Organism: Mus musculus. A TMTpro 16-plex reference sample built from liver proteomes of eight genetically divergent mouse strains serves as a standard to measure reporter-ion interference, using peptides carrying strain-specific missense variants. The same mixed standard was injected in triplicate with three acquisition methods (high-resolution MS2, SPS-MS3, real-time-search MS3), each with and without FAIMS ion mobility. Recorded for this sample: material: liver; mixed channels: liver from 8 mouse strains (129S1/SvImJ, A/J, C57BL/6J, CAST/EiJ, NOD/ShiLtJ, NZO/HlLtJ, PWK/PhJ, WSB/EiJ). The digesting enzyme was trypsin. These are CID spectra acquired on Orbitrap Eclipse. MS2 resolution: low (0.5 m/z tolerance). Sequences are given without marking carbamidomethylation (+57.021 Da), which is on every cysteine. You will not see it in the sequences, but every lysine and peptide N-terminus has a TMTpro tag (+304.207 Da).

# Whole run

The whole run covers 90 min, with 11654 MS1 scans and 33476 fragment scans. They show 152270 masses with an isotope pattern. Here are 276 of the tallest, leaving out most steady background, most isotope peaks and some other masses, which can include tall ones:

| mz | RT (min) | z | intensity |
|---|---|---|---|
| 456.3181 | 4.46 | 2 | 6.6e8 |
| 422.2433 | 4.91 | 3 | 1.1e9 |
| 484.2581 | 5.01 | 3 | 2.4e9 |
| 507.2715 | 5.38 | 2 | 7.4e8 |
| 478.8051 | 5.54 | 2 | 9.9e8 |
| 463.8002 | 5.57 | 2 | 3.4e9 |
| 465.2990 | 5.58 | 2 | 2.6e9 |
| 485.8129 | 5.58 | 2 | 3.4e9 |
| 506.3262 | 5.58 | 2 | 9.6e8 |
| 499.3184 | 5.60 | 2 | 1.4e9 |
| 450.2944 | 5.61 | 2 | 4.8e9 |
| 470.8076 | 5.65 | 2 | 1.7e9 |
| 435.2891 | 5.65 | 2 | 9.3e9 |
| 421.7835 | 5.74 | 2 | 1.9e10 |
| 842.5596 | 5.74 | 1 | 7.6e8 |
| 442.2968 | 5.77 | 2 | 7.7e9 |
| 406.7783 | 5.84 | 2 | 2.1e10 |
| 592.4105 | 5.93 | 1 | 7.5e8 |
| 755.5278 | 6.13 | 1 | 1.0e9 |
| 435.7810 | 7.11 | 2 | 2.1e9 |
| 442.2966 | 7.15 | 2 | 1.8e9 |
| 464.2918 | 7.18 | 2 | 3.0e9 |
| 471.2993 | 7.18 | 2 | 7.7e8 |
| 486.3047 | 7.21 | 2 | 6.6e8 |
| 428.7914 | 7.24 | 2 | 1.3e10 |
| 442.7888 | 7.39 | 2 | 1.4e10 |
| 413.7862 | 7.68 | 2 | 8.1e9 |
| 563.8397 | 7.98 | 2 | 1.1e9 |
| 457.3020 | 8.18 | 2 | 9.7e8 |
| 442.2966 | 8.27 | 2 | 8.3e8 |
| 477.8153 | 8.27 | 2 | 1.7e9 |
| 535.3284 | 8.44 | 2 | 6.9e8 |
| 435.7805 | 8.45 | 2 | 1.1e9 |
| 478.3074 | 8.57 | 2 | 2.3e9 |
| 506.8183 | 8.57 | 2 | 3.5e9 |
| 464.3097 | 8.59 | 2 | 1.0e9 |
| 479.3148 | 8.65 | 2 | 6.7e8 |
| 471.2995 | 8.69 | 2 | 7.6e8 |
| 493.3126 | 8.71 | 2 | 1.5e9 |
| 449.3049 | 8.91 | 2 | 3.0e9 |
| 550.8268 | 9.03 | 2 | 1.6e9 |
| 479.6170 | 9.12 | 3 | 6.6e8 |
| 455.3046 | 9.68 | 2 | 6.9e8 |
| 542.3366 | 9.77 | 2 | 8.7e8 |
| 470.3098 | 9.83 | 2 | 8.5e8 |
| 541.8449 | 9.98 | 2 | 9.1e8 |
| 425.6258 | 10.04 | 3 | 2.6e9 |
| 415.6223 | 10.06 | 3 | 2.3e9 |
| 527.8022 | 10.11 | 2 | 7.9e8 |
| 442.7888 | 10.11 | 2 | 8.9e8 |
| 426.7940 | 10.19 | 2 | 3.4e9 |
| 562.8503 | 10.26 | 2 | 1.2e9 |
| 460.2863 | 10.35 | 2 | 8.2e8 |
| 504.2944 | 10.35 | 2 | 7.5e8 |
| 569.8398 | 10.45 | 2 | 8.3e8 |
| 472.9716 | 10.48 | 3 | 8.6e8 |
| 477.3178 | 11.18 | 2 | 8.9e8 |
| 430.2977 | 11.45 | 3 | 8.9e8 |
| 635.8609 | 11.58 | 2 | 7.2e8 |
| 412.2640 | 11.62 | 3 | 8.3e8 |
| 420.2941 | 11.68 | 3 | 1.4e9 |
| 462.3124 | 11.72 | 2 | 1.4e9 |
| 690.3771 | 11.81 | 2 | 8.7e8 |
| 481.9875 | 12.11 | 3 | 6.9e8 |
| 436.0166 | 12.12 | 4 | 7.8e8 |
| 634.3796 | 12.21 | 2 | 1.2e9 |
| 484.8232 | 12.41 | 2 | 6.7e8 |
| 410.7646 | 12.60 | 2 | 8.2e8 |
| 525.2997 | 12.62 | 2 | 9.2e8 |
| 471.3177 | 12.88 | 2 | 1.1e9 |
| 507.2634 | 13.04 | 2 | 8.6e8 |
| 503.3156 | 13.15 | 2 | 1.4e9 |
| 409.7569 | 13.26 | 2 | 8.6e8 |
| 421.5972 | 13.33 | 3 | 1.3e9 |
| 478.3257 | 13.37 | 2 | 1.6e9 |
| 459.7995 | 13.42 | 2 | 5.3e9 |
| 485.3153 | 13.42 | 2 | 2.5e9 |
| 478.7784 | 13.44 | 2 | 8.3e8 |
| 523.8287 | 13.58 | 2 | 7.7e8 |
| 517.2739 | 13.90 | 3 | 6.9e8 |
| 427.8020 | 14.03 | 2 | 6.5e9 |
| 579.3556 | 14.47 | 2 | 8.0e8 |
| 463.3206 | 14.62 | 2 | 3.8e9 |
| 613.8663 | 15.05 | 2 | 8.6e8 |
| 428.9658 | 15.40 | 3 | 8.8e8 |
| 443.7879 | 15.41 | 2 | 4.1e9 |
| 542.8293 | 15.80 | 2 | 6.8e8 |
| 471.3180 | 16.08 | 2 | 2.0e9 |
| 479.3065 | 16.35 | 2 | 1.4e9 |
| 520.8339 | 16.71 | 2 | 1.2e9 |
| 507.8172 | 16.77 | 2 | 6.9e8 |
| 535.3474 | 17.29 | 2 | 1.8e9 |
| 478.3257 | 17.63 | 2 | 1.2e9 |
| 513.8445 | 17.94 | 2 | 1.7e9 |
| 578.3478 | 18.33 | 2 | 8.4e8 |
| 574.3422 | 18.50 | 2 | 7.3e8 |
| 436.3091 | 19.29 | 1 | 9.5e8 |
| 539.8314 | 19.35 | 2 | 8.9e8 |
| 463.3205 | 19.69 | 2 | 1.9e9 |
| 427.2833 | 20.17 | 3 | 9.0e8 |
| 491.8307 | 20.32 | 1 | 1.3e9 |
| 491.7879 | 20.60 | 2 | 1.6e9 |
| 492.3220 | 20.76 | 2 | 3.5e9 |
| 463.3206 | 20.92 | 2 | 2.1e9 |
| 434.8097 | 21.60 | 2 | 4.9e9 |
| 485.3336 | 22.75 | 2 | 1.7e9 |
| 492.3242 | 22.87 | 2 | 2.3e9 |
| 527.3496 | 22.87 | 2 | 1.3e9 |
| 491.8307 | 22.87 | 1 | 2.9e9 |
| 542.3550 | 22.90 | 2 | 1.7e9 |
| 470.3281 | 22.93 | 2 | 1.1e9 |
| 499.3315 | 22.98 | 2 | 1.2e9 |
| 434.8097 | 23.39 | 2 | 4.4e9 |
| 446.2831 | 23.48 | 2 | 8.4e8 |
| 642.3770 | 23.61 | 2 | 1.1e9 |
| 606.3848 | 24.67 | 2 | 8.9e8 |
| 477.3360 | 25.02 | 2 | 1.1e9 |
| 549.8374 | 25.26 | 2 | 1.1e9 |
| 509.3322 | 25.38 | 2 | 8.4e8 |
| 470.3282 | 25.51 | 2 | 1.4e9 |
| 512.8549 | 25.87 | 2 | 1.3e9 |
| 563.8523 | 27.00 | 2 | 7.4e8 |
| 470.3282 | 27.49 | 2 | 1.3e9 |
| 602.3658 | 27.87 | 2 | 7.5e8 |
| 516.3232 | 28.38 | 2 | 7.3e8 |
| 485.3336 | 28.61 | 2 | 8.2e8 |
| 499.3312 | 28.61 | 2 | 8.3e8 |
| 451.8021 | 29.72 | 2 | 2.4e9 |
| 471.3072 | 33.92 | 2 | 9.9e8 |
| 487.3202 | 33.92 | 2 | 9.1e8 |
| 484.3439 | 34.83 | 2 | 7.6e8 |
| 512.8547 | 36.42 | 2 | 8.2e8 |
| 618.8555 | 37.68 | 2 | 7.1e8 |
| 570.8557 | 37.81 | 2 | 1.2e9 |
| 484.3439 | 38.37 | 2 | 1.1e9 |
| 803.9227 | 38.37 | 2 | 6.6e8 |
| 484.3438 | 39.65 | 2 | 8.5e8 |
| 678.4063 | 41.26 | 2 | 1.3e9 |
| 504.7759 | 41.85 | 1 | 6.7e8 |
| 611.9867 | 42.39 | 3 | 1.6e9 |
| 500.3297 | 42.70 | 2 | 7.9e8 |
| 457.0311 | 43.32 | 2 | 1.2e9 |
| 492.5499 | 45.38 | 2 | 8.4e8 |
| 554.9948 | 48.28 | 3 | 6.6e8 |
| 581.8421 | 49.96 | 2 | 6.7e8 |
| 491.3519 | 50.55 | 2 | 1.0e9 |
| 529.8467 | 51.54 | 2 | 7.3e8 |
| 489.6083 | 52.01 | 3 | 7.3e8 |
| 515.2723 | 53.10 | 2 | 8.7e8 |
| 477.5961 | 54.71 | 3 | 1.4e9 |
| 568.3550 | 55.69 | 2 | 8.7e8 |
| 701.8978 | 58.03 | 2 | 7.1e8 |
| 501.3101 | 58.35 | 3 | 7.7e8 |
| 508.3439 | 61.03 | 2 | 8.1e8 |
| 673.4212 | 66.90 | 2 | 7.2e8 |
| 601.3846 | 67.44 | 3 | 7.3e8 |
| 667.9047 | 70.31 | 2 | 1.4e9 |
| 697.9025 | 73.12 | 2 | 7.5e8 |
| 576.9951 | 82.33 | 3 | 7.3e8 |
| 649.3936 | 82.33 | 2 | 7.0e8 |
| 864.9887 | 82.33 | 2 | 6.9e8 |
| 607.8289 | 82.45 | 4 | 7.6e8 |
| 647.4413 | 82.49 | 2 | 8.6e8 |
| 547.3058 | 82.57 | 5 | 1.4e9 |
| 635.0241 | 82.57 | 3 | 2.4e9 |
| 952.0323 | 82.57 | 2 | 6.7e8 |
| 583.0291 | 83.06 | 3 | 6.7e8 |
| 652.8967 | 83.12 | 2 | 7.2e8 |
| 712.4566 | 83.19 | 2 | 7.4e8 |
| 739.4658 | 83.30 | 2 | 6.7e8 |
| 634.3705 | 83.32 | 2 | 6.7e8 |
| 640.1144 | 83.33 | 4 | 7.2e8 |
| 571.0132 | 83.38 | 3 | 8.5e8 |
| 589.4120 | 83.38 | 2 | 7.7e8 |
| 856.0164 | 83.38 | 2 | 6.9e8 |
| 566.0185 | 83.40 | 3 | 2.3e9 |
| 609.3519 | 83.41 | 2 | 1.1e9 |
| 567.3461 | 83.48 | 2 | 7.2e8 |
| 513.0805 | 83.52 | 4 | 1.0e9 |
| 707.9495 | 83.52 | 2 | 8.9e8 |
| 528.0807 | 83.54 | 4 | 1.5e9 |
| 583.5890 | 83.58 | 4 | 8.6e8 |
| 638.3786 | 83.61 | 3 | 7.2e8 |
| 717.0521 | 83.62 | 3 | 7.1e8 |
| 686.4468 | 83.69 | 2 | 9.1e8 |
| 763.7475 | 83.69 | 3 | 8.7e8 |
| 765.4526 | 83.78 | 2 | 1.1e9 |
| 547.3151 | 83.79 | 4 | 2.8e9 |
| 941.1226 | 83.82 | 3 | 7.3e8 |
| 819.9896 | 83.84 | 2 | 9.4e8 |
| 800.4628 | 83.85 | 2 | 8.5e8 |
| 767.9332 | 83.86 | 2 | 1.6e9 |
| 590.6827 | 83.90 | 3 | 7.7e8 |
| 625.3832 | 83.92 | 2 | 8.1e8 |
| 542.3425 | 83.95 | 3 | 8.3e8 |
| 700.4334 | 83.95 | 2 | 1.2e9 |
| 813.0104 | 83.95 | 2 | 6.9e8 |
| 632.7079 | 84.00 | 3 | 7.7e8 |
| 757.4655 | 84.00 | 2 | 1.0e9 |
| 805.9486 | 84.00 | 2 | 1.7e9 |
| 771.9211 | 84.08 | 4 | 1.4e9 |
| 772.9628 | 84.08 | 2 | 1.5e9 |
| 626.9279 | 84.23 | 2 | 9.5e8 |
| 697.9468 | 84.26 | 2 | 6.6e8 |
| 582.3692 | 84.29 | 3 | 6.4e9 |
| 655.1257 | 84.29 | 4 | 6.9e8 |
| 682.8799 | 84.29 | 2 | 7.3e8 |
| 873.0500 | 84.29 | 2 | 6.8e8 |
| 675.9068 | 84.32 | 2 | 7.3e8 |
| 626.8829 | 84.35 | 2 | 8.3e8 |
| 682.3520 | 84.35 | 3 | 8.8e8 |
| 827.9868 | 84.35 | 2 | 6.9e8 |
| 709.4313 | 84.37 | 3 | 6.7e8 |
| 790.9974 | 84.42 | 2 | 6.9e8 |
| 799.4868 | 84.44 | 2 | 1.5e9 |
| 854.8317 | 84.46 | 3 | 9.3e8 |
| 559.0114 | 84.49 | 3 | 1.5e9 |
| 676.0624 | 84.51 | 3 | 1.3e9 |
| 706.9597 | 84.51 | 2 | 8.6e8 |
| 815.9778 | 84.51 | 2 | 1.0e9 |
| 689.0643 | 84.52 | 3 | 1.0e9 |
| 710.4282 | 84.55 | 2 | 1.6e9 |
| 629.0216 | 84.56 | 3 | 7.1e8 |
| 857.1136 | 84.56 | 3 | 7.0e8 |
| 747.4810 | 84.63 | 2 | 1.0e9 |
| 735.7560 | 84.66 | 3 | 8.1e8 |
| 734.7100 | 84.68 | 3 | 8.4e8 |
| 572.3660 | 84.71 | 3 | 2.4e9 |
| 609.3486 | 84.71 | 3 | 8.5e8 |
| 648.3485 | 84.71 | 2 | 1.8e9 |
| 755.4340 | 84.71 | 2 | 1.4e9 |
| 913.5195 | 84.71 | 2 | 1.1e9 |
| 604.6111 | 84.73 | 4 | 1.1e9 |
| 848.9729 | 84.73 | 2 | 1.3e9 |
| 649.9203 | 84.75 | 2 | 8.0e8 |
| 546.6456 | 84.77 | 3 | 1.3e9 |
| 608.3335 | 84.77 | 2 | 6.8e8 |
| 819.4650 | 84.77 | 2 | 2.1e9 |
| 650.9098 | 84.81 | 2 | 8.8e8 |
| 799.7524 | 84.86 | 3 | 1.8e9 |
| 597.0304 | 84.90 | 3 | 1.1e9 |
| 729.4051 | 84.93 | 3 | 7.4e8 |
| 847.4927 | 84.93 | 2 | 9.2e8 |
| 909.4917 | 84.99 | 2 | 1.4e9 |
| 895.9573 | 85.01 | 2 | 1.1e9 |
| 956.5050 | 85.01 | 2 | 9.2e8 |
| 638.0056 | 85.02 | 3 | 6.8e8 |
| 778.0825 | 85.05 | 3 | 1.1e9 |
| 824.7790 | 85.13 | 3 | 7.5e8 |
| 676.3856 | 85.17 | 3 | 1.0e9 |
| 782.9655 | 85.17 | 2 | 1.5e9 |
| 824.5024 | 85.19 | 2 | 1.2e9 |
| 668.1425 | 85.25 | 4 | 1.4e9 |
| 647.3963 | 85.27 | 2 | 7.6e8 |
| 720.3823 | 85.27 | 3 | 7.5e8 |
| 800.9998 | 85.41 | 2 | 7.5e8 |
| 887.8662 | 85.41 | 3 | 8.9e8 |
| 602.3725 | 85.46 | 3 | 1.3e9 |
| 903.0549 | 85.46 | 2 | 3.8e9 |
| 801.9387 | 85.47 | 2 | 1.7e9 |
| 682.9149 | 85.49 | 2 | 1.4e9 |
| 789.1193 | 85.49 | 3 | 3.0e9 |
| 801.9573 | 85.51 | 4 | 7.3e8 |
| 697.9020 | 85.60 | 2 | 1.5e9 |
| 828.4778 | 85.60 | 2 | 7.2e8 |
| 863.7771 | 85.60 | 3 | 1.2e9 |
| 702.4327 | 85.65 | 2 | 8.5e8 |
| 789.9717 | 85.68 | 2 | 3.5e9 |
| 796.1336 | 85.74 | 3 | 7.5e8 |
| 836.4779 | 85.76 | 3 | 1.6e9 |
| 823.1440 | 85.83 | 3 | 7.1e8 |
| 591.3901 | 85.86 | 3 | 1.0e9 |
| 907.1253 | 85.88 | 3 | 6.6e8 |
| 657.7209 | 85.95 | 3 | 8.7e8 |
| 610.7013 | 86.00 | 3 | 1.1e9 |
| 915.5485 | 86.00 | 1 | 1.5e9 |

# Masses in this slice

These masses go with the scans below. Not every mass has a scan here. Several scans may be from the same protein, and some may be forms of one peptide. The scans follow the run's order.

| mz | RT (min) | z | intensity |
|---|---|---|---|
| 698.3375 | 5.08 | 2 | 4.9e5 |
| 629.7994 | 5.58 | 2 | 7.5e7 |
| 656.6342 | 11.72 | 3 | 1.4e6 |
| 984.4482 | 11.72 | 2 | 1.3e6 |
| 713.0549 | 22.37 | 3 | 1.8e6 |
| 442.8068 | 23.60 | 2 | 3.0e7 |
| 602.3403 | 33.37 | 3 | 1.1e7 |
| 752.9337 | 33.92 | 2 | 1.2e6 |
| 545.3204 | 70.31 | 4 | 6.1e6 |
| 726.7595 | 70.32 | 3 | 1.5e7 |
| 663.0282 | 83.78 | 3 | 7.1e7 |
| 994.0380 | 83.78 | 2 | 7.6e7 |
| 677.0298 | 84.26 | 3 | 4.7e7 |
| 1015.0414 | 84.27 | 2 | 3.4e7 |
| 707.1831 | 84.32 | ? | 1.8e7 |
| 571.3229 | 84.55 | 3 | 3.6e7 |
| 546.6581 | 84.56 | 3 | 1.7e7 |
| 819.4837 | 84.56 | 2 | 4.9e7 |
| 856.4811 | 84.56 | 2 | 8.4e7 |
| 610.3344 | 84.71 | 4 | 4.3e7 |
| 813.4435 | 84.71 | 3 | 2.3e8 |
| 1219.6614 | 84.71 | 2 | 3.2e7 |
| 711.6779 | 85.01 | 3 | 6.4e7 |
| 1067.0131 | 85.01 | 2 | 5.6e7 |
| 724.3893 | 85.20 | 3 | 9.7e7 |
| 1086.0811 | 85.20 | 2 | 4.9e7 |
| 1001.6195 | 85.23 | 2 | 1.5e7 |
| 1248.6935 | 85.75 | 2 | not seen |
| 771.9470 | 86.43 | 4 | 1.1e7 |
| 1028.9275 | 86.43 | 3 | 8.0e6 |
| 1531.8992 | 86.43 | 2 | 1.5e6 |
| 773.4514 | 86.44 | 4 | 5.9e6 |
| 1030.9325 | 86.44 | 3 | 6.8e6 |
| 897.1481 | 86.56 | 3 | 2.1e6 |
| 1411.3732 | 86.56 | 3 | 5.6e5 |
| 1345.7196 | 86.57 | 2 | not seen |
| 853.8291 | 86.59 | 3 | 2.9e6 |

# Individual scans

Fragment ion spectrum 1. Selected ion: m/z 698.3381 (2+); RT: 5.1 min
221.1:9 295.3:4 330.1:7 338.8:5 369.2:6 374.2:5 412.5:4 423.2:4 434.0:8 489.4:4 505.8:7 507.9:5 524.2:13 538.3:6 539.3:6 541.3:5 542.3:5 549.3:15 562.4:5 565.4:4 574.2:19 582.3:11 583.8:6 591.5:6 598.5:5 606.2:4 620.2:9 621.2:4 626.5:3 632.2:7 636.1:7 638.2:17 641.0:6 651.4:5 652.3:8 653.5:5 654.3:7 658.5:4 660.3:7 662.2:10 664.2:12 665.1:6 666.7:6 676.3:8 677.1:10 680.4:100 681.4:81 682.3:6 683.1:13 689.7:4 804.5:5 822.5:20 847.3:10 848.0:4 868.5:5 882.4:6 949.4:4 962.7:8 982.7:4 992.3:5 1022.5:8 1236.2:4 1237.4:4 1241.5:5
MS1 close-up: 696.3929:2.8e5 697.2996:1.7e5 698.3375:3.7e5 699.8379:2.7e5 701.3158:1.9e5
Peak labels:
374.2  y3
549.3  b2
574.2  y5
606.2  b3
804.5  b5-H2O
822.5  b5
847.3  y8
1022.5  b7
Candidate sequences:
- EDGTDAEQAR (fairly high)
From: Transport and Golgi organization protein 1 homolog (Mia3, Q8BI84)

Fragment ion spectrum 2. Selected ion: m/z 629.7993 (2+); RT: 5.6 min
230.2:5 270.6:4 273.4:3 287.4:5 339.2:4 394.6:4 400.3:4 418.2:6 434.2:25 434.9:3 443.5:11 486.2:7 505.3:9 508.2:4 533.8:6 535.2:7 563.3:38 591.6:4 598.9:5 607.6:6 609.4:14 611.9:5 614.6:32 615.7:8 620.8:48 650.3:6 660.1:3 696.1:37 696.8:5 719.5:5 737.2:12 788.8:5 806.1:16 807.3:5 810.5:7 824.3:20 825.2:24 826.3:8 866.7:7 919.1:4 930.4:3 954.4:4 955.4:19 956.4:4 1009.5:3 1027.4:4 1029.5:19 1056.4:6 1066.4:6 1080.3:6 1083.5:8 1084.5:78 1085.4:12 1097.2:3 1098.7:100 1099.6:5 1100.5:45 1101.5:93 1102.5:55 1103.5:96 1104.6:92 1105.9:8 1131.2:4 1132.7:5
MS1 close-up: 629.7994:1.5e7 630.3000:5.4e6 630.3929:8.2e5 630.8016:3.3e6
Peak labels:
418.2  y3-NH3
434.2  b1
505.3  y4-NH3
535.2  a2
563.3  b2
609.4  y5
620.8  precursor-H2O^2
650.3  b3
696.1  y6
737.2  b4
806.1  b5-H2O
824.3  b5
825.2  y7
826.3  y7 iso1
955.4  b6
956.4  b6 iso1
1056.4  a7
1066.4  b7-H2O
1084.5  b7
1085.4  b7 iso1
Candidate sequences:
- EESSSMER (high)
From: Major urinary protein 3 (Mup3, P04939)

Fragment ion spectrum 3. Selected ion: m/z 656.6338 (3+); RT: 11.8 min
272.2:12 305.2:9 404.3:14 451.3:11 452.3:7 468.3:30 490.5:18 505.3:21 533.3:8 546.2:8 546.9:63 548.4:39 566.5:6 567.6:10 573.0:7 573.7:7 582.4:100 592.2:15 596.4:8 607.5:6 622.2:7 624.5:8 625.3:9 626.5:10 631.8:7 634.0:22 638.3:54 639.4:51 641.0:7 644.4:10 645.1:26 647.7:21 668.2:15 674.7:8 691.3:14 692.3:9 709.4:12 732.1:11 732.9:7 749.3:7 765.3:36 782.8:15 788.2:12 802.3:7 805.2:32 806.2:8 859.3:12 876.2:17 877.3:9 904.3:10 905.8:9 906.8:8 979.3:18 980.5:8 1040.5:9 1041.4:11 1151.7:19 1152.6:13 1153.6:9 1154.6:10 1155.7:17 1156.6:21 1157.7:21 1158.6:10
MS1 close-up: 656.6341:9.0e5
Peak labels:
404.3  y4
505.3  y5 or a3
533.3  b3
546.9  b8^2
582.4  b9^2
634.0  y6
668.2  b11^2
691.3  y7
709.4  y14-H2O^2
732.1  b12^2 or b5-NH3
749.3  b5
782.8  b13^2
802.3  b14-H2O^2
805.2  y8
806.2  y8 iso1
876.2  y9
877.3  y9 iso1
979.3  b7
Candidate sequences:
- GGNESDDLANGETGGDR (high)
From: Transport and Golgi organization protein 1 homolog (Mia3, Q8BI84)

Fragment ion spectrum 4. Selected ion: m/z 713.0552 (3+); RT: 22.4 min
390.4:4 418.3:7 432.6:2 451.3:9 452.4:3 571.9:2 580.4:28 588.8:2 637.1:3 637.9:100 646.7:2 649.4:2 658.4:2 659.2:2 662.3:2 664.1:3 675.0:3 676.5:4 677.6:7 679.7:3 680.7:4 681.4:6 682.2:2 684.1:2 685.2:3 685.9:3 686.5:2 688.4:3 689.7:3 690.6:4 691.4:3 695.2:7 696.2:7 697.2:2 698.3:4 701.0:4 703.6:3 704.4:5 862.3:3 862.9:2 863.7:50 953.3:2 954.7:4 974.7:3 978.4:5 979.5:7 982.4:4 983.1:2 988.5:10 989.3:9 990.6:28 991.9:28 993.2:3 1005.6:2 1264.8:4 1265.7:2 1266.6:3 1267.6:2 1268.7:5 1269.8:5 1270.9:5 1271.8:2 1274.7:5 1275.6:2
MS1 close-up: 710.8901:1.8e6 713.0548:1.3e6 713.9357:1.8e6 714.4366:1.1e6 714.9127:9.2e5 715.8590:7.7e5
Peak labels:
390.4  a1
418.3  b1
451.3  y1
452.4  y1 iso1
580.4  b8^2
637.9  b9^2
686.5  b10^2
863.7  y6
978.4  y7
1274.7  b9
1275.6  b9 iso1
Candidate sequences:
- ITRPGNTDDPSGGNK (fairly high)
From: Heterogeneous nuclear ribonucleoprotein L-like (Hnrnpll, Q921F4)

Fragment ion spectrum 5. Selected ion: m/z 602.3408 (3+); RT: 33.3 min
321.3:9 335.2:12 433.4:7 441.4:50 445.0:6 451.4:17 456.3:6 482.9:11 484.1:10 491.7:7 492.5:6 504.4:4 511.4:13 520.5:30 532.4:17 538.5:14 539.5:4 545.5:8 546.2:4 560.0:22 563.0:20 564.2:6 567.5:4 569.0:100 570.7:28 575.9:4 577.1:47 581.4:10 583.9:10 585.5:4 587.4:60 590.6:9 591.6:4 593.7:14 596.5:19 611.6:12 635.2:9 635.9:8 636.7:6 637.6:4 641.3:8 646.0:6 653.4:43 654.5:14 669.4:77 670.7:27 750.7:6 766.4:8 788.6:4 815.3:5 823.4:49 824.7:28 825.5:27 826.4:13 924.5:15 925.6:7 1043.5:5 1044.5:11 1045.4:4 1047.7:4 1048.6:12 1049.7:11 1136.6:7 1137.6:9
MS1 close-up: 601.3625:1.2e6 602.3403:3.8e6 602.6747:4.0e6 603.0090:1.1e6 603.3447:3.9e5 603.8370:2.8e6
Peak labels:
335.2  b3^2
441.4  b5^2
451.4  y1
482.9  b6-H2O^2
491.7  b6^2
504.4  a2
511.4  b7-H2O^2 or y7-H2O^2
520.5  y7^2 or b7^2
532.4  b2
538.5  y2
539.5  y2 iso1
560.0  y8-H2O^2
569.0  y8^2
577.1  b8^2
596.5  precursor-H2O^3
653.4  y3
654.5  y3 iso1
669.4  b3
766.4  b4 or y4
823.4  y5
924.5  y6
925.6  y6 iso1
1136.6  y8
Candidate sequences:
- QVHPDTGIS[Formyl]SK (fairly high)
From: Histone H2B type 1-C/E/G (H2bc4, Q6ZWY9) (or a close relative)

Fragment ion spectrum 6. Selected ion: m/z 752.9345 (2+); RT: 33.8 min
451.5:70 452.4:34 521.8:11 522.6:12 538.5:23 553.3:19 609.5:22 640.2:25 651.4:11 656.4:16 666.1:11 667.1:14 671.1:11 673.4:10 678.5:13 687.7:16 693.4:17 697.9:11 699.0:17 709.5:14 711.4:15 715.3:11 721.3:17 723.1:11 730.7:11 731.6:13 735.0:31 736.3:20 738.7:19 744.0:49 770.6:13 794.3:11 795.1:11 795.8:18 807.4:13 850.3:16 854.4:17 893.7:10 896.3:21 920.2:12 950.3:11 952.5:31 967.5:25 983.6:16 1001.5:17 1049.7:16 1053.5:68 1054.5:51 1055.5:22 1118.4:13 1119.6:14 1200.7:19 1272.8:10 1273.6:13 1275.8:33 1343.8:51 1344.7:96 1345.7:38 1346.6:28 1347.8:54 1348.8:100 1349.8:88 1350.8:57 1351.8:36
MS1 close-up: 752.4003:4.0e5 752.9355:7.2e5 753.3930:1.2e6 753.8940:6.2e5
Peak labels:
451.5  y1
538.5  y2
553.3  b2
609.5  y3
640.2  b3
693.4  b4-H2O
711.4  b4
744.0  precursor-H2O^2
794.3  y5
896.3  b6
952.5  y7
967.5  b7
1053.5  y8
Candidate sequences:
- FTSAGQASK (high)
From: Heterogeneous nuclear ribonucleoprotein L-like (Hnrnpll, Q921F4)

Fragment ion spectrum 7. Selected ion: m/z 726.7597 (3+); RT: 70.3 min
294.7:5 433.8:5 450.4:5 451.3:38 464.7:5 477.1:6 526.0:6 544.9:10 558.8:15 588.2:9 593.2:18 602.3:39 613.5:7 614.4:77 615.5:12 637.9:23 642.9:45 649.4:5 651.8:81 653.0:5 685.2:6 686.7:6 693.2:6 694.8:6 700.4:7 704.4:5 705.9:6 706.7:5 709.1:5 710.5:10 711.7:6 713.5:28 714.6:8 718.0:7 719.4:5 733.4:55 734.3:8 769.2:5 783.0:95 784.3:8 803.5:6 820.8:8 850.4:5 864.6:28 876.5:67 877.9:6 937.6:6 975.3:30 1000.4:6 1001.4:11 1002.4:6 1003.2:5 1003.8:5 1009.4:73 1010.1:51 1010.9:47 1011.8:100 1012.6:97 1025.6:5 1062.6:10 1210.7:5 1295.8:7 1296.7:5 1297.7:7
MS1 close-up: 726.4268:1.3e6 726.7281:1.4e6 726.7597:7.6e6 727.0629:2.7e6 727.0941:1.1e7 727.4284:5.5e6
Peak labels:
433.8  b2^2
451.3  y1
558.8  b4^2
602.3  b5^2
613.5  y7^2
614.4  y2
615.5  y2 iso1
642.9  b6-H2O^2
651.8  b6^2
713.5  y3
714.6  y3 iso1
733.4  b7^2
783.0  b8^2
864.6  b9^2
876.5  y4
1062.6  y6
Candidate sequences:
- KESYSVYVYK (high)
From: Histone H2B type 1-C/E/G (H2bc4, Q6ZWY9) (or a close relative)

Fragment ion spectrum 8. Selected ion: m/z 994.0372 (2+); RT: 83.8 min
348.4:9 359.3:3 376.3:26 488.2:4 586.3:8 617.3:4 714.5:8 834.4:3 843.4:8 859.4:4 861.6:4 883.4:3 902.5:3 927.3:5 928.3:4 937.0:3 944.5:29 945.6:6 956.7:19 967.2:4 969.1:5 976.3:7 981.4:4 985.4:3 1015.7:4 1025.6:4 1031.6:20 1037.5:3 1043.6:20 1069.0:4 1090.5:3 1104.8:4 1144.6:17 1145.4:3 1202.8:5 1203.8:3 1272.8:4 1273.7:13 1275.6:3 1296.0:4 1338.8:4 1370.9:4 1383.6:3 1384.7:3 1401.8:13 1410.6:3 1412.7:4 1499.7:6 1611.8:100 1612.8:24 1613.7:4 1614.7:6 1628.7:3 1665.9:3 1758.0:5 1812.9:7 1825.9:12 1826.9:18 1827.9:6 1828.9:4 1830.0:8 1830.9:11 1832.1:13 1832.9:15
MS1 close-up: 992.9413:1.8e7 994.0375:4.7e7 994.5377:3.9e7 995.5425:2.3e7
Peak labels:
348.4  a1
359.3  y3
376.3  b1
488.2  y4
586.3  b3
617.3  y5
714.5  b4
843.4  b5
927.3  y8-NH3
944.5  y8
945.6  y8 iso1
956.7  b6
1015.7  a7
1025.6  b7-H2O
1031.6  y9
1043.6  b7
1144.6  y10
1145.4  y10 iso1
1273.7  y11
1370.9  b10
1383.6  y12-H2O
1384.7  y12-NH3
1401.8  y12
1499.7  b11
1611.8  y14
1612.8  y14 iso1
1628.7  b12
1812.9  b14
Candidate sequences:
- APLQELSPTEEEALR (high)
From: 4-hydroxy-2-oxoglutarate aldolase, mitochondrial (Hoga1, Q9DCU9)

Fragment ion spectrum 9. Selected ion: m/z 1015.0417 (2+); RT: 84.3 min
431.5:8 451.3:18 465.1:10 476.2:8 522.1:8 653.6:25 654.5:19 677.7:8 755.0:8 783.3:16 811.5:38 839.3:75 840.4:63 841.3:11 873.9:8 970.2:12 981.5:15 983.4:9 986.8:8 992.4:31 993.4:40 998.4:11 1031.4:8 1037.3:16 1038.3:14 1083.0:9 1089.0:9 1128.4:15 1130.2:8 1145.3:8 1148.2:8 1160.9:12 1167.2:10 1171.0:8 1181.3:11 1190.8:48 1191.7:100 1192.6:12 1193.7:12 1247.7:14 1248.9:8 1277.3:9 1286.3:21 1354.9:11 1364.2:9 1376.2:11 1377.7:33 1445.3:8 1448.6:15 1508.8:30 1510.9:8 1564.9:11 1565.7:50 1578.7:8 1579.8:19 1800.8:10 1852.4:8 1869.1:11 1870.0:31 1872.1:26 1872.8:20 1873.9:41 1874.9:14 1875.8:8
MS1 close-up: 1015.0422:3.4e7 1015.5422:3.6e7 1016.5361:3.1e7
Peak labels:
451.3  y1
465.1  b1
522.1  b2
653.6  y3
677.7  y9^2
783.3  y12^2
811.5  a5
839.3  b5
992.4  y6
1037.3  b7
1190.8  y8
1247.7  b9
1248.9  b9 iso1
1564.9  y12
1578.7  b12
Candidate sequences:
- CGPGYPTPLEAMK (high)
From: Selenium-binding protein 2 (Selenbp2, Q63836)

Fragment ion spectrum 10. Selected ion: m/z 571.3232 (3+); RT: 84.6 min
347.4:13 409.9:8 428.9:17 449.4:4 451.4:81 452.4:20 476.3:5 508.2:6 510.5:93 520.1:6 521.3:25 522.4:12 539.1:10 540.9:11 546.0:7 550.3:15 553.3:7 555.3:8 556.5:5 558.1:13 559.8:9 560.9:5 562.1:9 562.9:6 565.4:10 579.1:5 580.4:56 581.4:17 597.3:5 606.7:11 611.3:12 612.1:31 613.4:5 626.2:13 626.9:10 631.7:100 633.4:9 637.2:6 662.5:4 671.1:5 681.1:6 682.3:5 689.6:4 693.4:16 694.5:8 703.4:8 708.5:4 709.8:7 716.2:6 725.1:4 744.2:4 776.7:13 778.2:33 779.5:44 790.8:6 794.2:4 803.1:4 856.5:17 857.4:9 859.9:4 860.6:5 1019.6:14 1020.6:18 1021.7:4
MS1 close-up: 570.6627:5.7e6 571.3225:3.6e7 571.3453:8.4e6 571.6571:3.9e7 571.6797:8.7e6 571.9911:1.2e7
Peak labels:
347.4  b4^2 or y3^2
428.9  y4^2 or b5^2
451.4  y1
510.5  y5^2 or b6^2
521.3  b2-H2O
522.4  b2-H2O iso1
539.1  y6^2
565.4  precursor-H2O^3
580.4  y2
581.4  y2 iso1
631.7  b8^2
693.4  y3 or b4
856.5  b5 or y4
1019.6  y5 or b6
Candidate sequences:
- FSPGYYLEK (high)
From: UDP-glucuronosyltransferase (Ugt2b36, Q3UEP4)

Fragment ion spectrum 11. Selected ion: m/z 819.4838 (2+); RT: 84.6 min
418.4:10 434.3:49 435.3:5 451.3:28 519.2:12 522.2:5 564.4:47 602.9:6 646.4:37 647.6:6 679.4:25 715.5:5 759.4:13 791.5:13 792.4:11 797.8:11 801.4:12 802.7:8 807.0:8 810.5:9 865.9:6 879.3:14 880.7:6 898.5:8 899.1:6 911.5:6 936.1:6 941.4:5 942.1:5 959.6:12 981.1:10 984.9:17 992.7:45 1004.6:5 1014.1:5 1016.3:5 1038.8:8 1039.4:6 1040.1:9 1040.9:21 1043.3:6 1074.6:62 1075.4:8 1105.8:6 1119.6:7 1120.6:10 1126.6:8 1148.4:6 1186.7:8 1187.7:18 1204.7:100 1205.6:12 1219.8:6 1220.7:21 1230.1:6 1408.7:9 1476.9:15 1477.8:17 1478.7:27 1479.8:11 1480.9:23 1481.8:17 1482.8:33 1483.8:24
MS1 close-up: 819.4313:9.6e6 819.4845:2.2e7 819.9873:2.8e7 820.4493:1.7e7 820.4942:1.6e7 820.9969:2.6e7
Peak labels:
434.3  b1
435.3  b1 iso1
451.3  y1
564.4  y2
602.9  y8^2
646.4  b3
647.6  b3 iso1
679.4  y3
759.4  b4
810.5  precursor-H2O^2
959.6  b6
992.7  y6
1074.6  b7
1075.4  b7 iso1
1186.7  y8-H2O
1187.7  b8 or y8-NH3
1204.7  y8
1205.6  y8 iso1
Candidate sequences:
- EPDLSLDIK (high)
From: Major urinary protein 3 (Mup3, P04939)

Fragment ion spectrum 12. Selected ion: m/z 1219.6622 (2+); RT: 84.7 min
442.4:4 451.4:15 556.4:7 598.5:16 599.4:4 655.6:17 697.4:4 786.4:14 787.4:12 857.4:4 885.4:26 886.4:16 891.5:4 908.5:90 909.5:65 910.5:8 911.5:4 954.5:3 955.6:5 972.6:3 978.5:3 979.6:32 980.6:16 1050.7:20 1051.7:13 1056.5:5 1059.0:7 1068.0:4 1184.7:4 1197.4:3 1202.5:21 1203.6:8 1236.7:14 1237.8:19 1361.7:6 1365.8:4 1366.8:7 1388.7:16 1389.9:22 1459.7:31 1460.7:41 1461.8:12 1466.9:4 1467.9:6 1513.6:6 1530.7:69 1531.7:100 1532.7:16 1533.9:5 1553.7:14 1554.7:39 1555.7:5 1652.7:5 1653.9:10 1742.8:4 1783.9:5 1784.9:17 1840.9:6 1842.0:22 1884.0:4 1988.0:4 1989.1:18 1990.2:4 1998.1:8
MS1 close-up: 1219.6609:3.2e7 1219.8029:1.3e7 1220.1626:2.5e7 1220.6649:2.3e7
Peak labels:
442.4  b1
451.4  y1
556.4  b2
598.5  y2
599.4  y2 iso1
655.6  b3
697.4  y3
786.4  b4
857.4  a5
885.4  b5
886.4  b5 iso1
891.5  y5-NH3
908.5  y5
909.5  y5 iso1
954.5  b6-H2O
955.6  b6-NH3
972.6  b6
979.6  y6
980.6  y6 iso1
1050.7  y7
1051.7  y7 iso1
1056.5  b7-NH3
1184.7  b8-H2O
1202.5  b8
1203.6  b8 iso1
1236.7  y8
1365.8  y9
1388.7  b9
1459.7  b10
1466.9  y10
1513.6  b11-NH3
1530.7  b11
1553.7  y11
1652.7  y12
1783.9  y13
1840.9  b14
1988.0  b15
Candidate sequences:
- HNVMVSTEWAAPNVFK (high)
From: Selenium-binding protein 2 (Selenbp2, Q63836) (or a close relative)

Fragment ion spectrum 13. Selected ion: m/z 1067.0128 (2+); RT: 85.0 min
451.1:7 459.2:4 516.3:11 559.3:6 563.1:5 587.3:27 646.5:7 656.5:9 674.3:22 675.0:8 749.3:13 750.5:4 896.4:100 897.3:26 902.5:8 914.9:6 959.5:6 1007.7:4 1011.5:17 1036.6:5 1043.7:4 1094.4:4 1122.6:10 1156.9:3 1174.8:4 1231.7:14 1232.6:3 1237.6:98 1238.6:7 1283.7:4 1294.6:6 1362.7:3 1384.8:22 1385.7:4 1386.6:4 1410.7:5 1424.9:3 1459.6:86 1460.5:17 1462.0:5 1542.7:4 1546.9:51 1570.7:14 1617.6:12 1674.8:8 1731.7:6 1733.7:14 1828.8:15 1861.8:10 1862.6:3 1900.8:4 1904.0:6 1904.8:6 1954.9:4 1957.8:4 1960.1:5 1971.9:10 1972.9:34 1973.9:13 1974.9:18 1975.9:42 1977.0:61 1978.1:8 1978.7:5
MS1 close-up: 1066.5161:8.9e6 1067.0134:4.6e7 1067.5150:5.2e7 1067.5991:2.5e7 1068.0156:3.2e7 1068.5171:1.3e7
Peak labels:
459.2  b2
516.3  b3
559.3  a4
563.1  y4
587.3  b4
656.5  b5-H2O
674.3  b5
749.3  y5
750.5  y5 iso1
896.4  y6
897.3  y6 iso1
902.5  b7
959.5  b8
1011.5  y7
1122.6  b9
1231.7  y9
1232.6  y9 iso1
1237.6  b10
1238.6  b10 iso1
1362.7  y10
1384.8  b11
1385.7  b11 iso1
1459.6  y11
1460.5  y11 iso1
1542.7  a12
1546.9  y12
1570.7  b12
1617.6  y13
1674.8  y14
1731.7  y15
1733.7  b13
1861.8  b14
1862.6  b14 iso1
Candidate sequences:
- PGGASPMGYDFWYQPR (high)
From: Selenium-binding protein 2 (Selenbp2, Q63836)

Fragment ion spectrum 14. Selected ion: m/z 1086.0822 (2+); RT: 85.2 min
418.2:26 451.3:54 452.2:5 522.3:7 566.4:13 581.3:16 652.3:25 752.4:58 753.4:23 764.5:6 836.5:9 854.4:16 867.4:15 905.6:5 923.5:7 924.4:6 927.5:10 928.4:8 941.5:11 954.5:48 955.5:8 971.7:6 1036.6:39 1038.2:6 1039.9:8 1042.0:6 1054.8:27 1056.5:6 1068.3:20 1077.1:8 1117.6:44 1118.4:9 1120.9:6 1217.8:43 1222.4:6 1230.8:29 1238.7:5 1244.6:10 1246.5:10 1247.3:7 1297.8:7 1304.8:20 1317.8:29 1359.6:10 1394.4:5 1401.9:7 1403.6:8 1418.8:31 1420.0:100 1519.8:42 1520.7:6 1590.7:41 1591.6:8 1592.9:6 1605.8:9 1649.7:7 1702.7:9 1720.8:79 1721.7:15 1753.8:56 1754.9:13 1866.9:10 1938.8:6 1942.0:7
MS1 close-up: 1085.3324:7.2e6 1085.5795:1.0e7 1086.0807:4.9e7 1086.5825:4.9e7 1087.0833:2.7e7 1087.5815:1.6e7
Peak labels:
418.2  b1
451.3  y1
452.2  y1 iso1
566.4  y2
581.3  b2
652.3  b3
752.4  y3
753.4  b4
836.5  b5-H2O
854.4  b5
867.4  y4
923.5  b6-H2O
941.5  b6
954.5  y5
955.5  y5 iso1
1036.6  b7-H2O
1054.8  b7
1077.1  precursor-H2O^2
1117.6  y6
1118.4  y6 iso1
1217.8  b8
1230.8  y7
1304.8  b9
1317.8  y8
1418.8  y9
1519.8  y10
1520.7  y10 iso1
1590.7  y11
1591.6  y11 iso1
1605.8  b11
1702.7  b12-H2O
1720.8  b12
1721.7  b12 iso1
1753.8  y12
1754.9  y12 iso1
Candidate sequences:
- LYATTSLYSDWDK (high)
From: Selenium-binding protein 2 (Selenbp2, Q63836)

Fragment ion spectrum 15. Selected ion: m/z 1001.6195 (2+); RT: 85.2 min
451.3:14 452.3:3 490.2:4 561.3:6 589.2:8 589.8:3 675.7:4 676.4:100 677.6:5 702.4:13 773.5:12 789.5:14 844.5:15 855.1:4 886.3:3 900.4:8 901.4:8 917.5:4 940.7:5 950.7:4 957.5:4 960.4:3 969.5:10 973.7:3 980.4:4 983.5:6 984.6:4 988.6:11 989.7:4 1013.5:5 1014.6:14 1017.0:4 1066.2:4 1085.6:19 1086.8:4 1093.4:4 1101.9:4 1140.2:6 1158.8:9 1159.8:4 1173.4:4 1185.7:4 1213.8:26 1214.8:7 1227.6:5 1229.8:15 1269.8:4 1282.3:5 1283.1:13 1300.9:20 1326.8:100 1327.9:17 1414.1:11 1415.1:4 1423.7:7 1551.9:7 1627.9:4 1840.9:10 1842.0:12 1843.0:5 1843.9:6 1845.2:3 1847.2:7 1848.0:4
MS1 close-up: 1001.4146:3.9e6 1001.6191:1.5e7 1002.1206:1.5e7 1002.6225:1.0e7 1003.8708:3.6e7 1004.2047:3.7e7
Peak labels:
451.3  y1
452.3  y1 iso1
490.2  b2
589.2  b3
676.4  y3
702.4  b4
773.5  b5
789.5  y4
844.5  b6
900.4  y5-NH3
917.5  y5
988.6  y6
989.7  y6 iso1
1014.6  b8
1085.6  b9
1086.8  b9 iso1
1158.8  y8
1159.8  y8 iso1
1185.7  a10
1213.8  b10
1214.8  b10 iso1
1229.8  y9
1300.9  y10
1326.8  b11
1327.9  b11 iso1
1551.9  b13
Candidate sequences:
- ANVIAAGLAQIPQK (high)
From: UDP-glucuronosyltransferase (Ugt2b34, Q8K154)

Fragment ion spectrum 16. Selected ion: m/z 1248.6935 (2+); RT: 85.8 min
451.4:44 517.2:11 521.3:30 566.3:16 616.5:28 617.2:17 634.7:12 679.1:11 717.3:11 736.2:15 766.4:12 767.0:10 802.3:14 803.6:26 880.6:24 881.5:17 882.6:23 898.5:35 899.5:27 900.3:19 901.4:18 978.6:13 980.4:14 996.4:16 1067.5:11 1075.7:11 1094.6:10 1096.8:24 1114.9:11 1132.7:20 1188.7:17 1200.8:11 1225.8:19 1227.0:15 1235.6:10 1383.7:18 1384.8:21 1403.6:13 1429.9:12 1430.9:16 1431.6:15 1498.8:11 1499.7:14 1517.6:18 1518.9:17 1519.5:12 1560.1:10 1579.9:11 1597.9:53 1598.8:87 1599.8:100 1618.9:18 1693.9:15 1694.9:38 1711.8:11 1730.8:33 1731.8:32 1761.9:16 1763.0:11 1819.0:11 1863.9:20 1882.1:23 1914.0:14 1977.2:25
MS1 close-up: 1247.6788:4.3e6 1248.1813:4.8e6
Peak labels:
451.4  y1
517.2  b2
616.5  b3
802.3  b4
978.6  y5-NH3
1132.7  y6
1579.9  y10-NH3
1693.9  y11
1914.0  b13-H2O
Candidate sequences:
- VLVWPVDYSHWMNIK as its M+1 isotope (very low)
- VLVWPVDYSHWMN[Deamidated]IK (very low)
A deamidated peptide is hard to tell from a heavier isotope of the unmodified one.
From: UDP-glucuronosyltransferase (Ugt2b36, Q3UEP4), if the peptide is right

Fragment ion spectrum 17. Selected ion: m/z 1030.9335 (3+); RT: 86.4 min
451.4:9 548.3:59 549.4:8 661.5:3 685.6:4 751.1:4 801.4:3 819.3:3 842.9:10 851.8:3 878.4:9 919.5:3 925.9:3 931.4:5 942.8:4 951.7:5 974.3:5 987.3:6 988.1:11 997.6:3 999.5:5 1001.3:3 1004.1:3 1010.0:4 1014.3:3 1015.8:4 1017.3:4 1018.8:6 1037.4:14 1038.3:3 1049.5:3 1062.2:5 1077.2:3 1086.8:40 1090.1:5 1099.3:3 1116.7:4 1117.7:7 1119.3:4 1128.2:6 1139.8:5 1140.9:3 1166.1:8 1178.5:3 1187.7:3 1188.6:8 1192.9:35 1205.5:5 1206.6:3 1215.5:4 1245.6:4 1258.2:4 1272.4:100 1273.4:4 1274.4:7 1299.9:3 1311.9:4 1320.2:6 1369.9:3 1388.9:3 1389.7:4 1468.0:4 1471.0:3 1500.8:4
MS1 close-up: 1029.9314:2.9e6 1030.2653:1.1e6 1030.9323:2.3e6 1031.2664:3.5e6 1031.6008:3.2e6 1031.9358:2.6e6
Peak labels:
451.4  y1
548.3  y2
549.4  y2 iso1
661.5  y3
751.1  b13^2
842.9  b15-H2O^2
878.4  b16-H2O^2
919.5  y5
988.1  y16^2
1018.8  y6
1037.4  b19^2 or y17^2
1086.8  b20^2
1116.7  b9
1117.7  y7
1187.7  b10
1188.6  y8
1272.4  b23^2
1388.9  y10
1500.8  b13
Candidate sequences:
- TALLDAAGVASLLTTAEAVVT[Formyl]EIPK (fairly high)
From: 60 kDa heat shock protein, mitochondrial (Hspd1, P63038)

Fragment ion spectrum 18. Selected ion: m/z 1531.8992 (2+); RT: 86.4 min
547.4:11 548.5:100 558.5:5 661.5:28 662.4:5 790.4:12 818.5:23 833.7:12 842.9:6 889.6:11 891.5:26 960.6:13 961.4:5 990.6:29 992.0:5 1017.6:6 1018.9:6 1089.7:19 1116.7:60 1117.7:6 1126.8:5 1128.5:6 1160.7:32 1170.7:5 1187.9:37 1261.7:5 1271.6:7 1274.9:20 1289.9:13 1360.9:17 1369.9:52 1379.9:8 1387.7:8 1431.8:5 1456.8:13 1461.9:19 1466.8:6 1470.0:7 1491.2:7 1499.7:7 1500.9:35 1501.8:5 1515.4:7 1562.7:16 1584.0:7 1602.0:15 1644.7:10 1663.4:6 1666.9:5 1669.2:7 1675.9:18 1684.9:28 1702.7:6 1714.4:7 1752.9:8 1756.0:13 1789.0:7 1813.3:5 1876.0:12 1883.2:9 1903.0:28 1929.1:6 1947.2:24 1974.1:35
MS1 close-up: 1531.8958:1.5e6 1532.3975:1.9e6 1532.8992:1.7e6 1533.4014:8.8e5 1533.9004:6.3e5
Against scan 17, this peptide measures about 27.99 Da lighter. The peaks in common include scan 17's b9, b10, b13, y2 and y3. Moved by the same mass: that scan's y5 to 891.5, y6 to 990.6, y7 to 1089.7, y8 to 1160.7, y10 to 1360.9.
Peak labels:
548.5  y2
661.5  y3
662.4  y3 iso1
790.4  y4
818.5  b5
889.6  b6
891.5  y5
960.6  b7
990.6  y6
1017.6  b8
1089.7  y7
1116.7  b9
1117.7  b9 iso1
1160.7  y8
1170.7  b10-NH3
1187.9  b10
1271.6  y9-H2O
1274.9  b11
1289.9  y9
1360.9  y10
1369.9  b12-H2O
1387.7  b12
1461.9  y11
1500.9  b13
1501.8  b13 iso1
1562.7  y12
1584.0  b14-H2O
1602.0  b14
1675.9  y13
1684.9  b15-H2O
1756.0  b16-H2O
1789.0  y14
1876.0  y15
1903.0  b17
1929.1  y16-H2O
1947.2  y16
1974.1  b18
Candidate sequences:
- TALLDAAGVASLLTTAEAVVTEIPK (high)
From: 60 kDa heat shock protein, mitochondrial (Hspd1, P63038)

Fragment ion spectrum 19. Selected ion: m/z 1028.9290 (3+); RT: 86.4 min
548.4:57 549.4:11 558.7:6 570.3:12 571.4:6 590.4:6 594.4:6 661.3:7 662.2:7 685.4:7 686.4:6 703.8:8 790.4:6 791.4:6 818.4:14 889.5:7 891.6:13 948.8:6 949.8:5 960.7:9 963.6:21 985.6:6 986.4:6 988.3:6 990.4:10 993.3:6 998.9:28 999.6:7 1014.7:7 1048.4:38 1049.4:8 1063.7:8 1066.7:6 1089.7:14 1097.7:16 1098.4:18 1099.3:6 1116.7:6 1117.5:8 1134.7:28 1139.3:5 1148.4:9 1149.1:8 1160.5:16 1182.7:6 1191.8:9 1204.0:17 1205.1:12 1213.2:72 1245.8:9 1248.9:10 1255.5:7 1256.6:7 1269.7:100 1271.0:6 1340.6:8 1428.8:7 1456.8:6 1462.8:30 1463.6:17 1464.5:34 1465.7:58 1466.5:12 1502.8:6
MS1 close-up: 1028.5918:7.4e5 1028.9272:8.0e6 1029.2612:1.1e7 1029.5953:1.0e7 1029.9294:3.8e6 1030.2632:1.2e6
Relative to scan 18, the neutral mass is about 21.98 Da heavier. The peaks in common include that scan's b9, y2, y3, y4, y5, y6, y7 and y8.
Peak labels:
548.4  y2
549.4  y2 iso1
590.4  b3
661.3  y3
790.4  y4
818.4  b5
889.5  b6
891.6  y5
960.7  b7
990.4  y6
998.9  b18^2
1048.4  b19^2
1089.7  y7
1097.7  b20^2
1098.4  y19^2 or b9-H2O
1116.7  b9
1139.3  b21-H2O^2
1148.4  b21^2
1160.5  y8
1191.8  y21^2
1256.6  b11-H2O
1269.7  b23^2
1465.7  y11-H2O
Candidate sequences:
- TALLDAAGVASLLTTAEAVVTEIPK plus a sodium ion in place of a proton (+21.982 Da), site not determined (fairly high)
From: 60 kDa heat shock protein, mitochondrial (Hspd1, P63038)

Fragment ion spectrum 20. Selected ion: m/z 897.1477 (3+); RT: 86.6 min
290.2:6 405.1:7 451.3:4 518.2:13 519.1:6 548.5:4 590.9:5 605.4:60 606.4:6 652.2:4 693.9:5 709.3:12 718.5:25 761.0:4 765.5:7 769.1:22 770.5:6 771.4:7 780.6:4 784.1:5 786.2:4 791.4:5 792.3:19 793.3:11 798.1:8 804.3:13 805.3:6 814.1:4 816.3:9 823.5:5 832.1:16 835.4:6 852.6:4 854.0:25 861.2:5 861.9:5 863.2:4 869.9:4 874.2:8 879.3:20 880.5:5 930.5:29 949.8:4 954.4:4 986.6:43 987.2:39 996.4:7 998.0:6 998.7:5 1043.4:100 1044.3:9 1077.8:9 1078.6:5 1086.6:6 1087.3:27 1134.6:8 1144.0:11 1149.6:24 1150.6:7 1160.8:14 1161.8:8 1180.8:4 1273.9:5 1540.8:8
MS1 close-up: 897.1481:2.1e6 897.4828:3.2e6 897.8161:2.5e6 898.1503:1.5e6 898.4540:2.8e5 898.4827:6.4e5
Peak labels:
290.2  y2
405.1  y3
518.2  y4
548.5  b2
605.4  y5
606.4  y5 iso1
693.9  y12^2
709.3  b10^2
718.5  y6
765.5  b11^2
792.3  b4
793.3  b4 iso1
816.3  b12^2
930.5  b14^2
949.8  y17^2
986.6  b15^2
1043.4  b16^2
1077.8  b17-H2O^2
1086.6  b17^2
1134.6  b18-H2O^2 or b18-NH3^2
1149.6  b7
1150.6  b7 iso1
1160.8  y10
1161.8  y10 iso1
1273.9  y11
1540.8  y14
Candidate sequences:
- GWMLPEMPGLITDILLSLDDR (high)
From: Selenium-binding protein 2 (Selenbp2, Q63836) (or a close relative)

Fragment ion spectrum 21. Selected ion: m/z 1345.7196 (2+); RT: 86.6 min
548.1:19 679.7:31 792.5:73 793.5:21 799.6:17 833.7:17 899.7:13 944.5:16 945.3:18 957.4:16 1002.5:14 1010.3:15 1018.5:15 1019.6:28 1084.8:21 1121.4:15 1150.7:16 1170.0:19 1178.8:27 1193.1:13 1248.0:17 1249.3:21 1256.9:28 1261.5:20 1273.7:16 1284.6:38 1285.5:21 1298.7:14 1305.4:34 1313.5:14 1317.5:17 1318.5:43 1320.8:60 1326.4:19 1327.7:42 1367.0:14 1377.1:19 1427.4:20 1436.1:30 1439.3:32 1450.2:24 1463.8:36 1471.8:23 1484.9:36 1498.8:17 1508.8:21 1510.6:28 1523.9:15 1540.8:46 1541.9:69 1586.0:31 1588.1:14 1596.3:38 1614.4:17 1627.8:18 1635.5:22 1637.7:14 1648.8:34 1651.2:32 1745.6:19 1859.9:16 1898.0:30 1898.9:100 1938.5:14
Peak labels:
548.1  b2
792.5  b4
793.5  b4 iso1
944.5  y8
1018.5  b6
1273.7  y11
1523.9  y14-NH3
1540.8  y14
1898.0  y17
Candidate sequences:
- GWMLPEMPGLITDILLSLDDR as its M+1 isotope (low)
From: Selenium-binding protein 2 (Selenbp2, Q63836) (or a close relative), if the peptide is right

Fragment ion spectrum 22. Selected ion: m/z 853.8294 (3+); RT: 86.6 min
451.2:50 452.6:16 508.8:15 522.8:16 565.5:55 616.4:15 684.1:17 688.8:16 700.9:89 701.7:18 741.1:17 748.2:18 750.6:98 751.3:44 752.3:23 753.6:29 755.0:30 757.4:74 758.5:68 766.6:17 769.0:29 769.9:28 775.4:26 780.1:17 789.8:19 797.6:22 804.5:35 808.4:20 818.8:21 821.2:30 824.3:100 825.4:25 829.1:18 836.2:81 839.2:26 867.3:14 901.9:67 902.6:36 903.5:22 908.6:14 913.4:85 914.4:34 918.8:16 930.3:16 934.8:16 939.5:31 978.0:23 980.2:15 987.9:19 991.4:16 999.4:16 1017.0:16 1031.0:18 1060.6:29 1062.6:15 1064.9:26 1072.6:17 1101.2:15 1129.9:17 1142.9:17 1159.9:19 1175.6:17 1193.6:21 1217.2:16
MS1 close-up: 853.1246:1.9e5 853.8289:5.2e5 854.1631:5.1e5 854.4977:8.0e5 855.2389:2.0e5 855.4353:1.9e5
Peak labels:
700.9  b10^2
750.6  b11^2
757.4  y7
824.3  b12^2
829.1  y16^2
901.9  b14^2
913.4  y9
914.4  y9 iso1
1060.6  y10
Candidate sequences:
- DQLLELIGDVVFGVPSVIVSR (fairly high)
From: Carboxylesterase 1E (Ces1e, Q64176)

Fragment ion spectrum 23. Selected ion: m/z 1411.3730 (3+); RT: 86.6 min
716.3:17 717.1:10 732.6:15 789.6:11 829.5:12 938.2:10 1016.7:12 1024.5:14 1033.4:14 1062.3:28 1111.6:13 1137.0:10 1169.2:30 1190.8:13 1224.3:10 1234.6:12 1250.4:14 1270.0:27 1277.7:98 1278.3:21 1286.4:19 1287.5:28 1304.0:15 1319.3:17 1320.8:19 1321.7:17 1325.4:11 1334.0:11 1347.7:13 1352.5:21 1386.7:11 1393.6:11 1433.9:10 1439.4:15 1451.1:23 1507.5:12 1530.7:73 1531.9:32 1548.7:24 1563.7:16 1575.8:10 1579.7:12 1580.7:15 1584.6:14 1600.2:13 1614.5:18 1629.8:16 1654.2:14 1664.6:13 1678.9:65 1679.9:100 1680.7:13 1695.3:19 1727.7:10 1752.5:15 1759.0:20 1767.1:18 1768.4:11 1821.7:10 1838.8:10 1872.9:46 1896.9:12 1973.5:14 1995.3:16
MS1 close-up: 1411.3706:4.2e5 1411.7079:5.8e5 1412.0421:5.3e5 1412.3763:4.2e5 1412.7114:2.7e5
Peak labels:
716.3  y6
829.5  y7
1033.4  y9
1062.3  y19^2
1111.6  y20^2
1234.6  y22^2
1277.7  y23^2
1287.5  b20^2
1320.8  y12
1321.7  y12 iso1
1433.9  y13
1530.7  y14
1531.9  y14 iso1
1579.7  b11
1580.7  b11 iso1
1600.2  b26^2
1678.9  b12
1759.0  b29^2
1872.9  b31^2
1896.9  b14
Candidate sequences:
- ESPLSLYNEELVSMNVQGDYEPIDATGFININSLR (fairly high)
From: Argininosuccinate synthase (Ass1, P16460)

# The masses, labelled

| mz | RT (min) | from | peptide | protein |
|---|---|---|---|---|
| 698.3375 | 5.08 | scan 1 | EDGTDAEQAR | Mia3 |
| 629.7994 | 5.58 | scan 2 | EESSSMER | Mup3 |
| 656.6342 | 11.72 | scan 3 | GGNESDDLANGETGGDR | Mia3 |
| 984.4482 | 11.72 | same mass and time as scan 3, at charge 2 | GGNESDDLANGETGGDR | Mia3 |
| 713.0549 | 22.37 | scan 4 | ITRPGNTDDPSGGNK | Hnrnpll |
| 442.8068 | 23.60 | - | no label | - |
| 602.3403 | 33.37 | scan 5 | QVHPDTGIS[Formyl]SK | H2bc4 (or a close relative) |
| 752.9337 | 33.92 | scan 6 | FTSAGQASK | Hnrnpll |
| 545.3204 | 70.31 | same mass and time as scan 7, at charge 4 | KESYSVYVYK | H2bc4 (or a close relative) |
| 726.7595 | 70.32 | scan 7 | KESYSVYVYK | H2bc4 (or a close relative) |
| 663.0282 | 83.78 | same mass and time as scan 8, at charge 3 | APLQELSPTEEEALR | Hoga1 |
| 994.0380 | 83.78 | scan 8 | APLQELSPTEEEALR | Hoga1 |
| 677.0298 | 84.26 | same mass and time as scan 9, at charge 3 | CGPGYPTPLEAMK | Selenbp2 |
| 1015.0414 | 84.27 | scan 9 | CGPGYPTPLEAMK | Selenbp2 |
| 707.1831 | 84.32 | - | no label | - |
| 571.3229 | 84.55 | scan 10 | FSPGYYLEK | Ugt2b36 |
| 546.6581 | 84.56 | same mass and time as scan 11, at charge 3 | EPDLSLDIK | Mup3 |
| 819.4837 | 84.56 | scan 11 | EPDLSLDIK | Mup3 |
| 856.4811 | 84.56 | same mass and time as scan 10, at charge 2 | FSPGYYLEK | Ugt2b36 |
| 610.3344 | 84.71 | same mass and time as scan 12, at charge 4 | HNVMVSTEWAAPNVFK | Selenbp2 (or a close relative) |
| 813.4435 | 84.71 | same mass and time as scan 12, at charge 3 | HNVMVSTEWAAPNVFK | Selenbp2 (or a close relative) |
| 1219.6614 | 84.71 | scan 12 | HNVMVSTEWAAPNVFK | Selenbp2 (or a close relative) |
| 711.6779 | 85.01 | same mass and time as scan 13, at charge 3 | PGGASPMGYDFWYQPR | Selenbp2 |
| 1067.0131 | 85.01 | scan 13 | PGGASPMGYDFWYQPR | Selenbp2 |
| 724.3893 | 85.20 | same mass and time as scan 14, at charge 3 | LYATTSLYSDWDK | Selenbp2 |
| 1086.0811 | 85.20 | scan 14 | LYATTSLYSDWDK | Selenbp2 |
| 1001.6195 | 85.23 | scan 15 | ANVIAAGLAQIPQK | Ugt2b34 |
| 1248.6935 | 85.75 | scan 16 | VLVWPVDYSHWMNIK as its M+1 isotope (only a guess) | Ugt2b36, if the peptide is right |
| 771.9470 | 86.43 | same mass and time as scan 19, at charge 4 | TALLDAAGVASLLTTAEAVVTEIPK with a sodium ion in place of a proton (+21.982 Da) (unlocalised) | Hspd1 |
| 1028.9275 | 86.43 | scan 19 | TALLDAAGVASLLTTAEAVVTEIPK plus a sodium ion in place of a proton (+21.982 Da), site not determined | Hspd1 |
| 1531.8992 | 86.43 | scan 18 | TALLDAAGVASLLTTAEAVVTEIPK | Hspd1 |
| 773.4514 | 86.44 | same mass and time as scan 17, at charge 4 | TALLDAAGVASLLTTAEAVVT[Formyl]EIPK | Hspd1 |
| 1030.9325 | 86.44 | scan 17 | TALLDAAGVASLLTTAEAVVT[Formyl]EIPK | Hspd1 |
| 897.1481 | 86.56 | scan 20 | GWMLPEMPGLITDILLSLDDR | Selenbp2 (or a close relative) |
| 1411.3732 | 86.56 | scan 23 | ESPLSLYNEELVSMNVQGDYEPIDATGFININSLR | Ass1 |
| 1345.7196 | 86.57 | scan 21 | GWMLPEMPGLITDILLSLDDR as its M+1 isotope (uncertain) | Selenbp2 (or a close relative), if the peptide is right |
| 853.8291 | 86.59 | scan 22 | DQLLELIGDVVFGVPSVIVSR | Ces1e |

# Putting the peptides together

- Scans 1 and 3: 2 peptides of Transport and Golgi organization protein 1 homolog (Mia3, Q8BI84). These scans cover residues 661-670 and 1454-1470 of its 1930 residues.
- Scans 2 and 11: 2 peptides of Major urinary protein 3 (Mup3, P04939). These scans cover residues 23-30 and 145-153 of its 184 residues.
- Scans 4 and 6: 2 peptides of Heterogeneous nuclear ribonucleoprotein L-like (Hnrnpll, Q921F4). These scans cover residues 202-216 and 487-495 of its 591 residues.
- Scans 5 and 7: 2 peptides of Histone H2B type 1-C/E/G (H2bc4, Q6ZWY9). These scans cover residues 35-44 and 48-58 of its 126 residues. Each could also come from a close relative.
- Scans 9, 12, 13, 14 and 20: 5 peptides of Selenium-binding protein 2 (Selenbp2, Q63836). These scans cover residues 8-20, 180-211, 300-320 and 399-411 of its 472 residues. 2 of the peptides could also come from a close relative. Scan 21 may belong here too.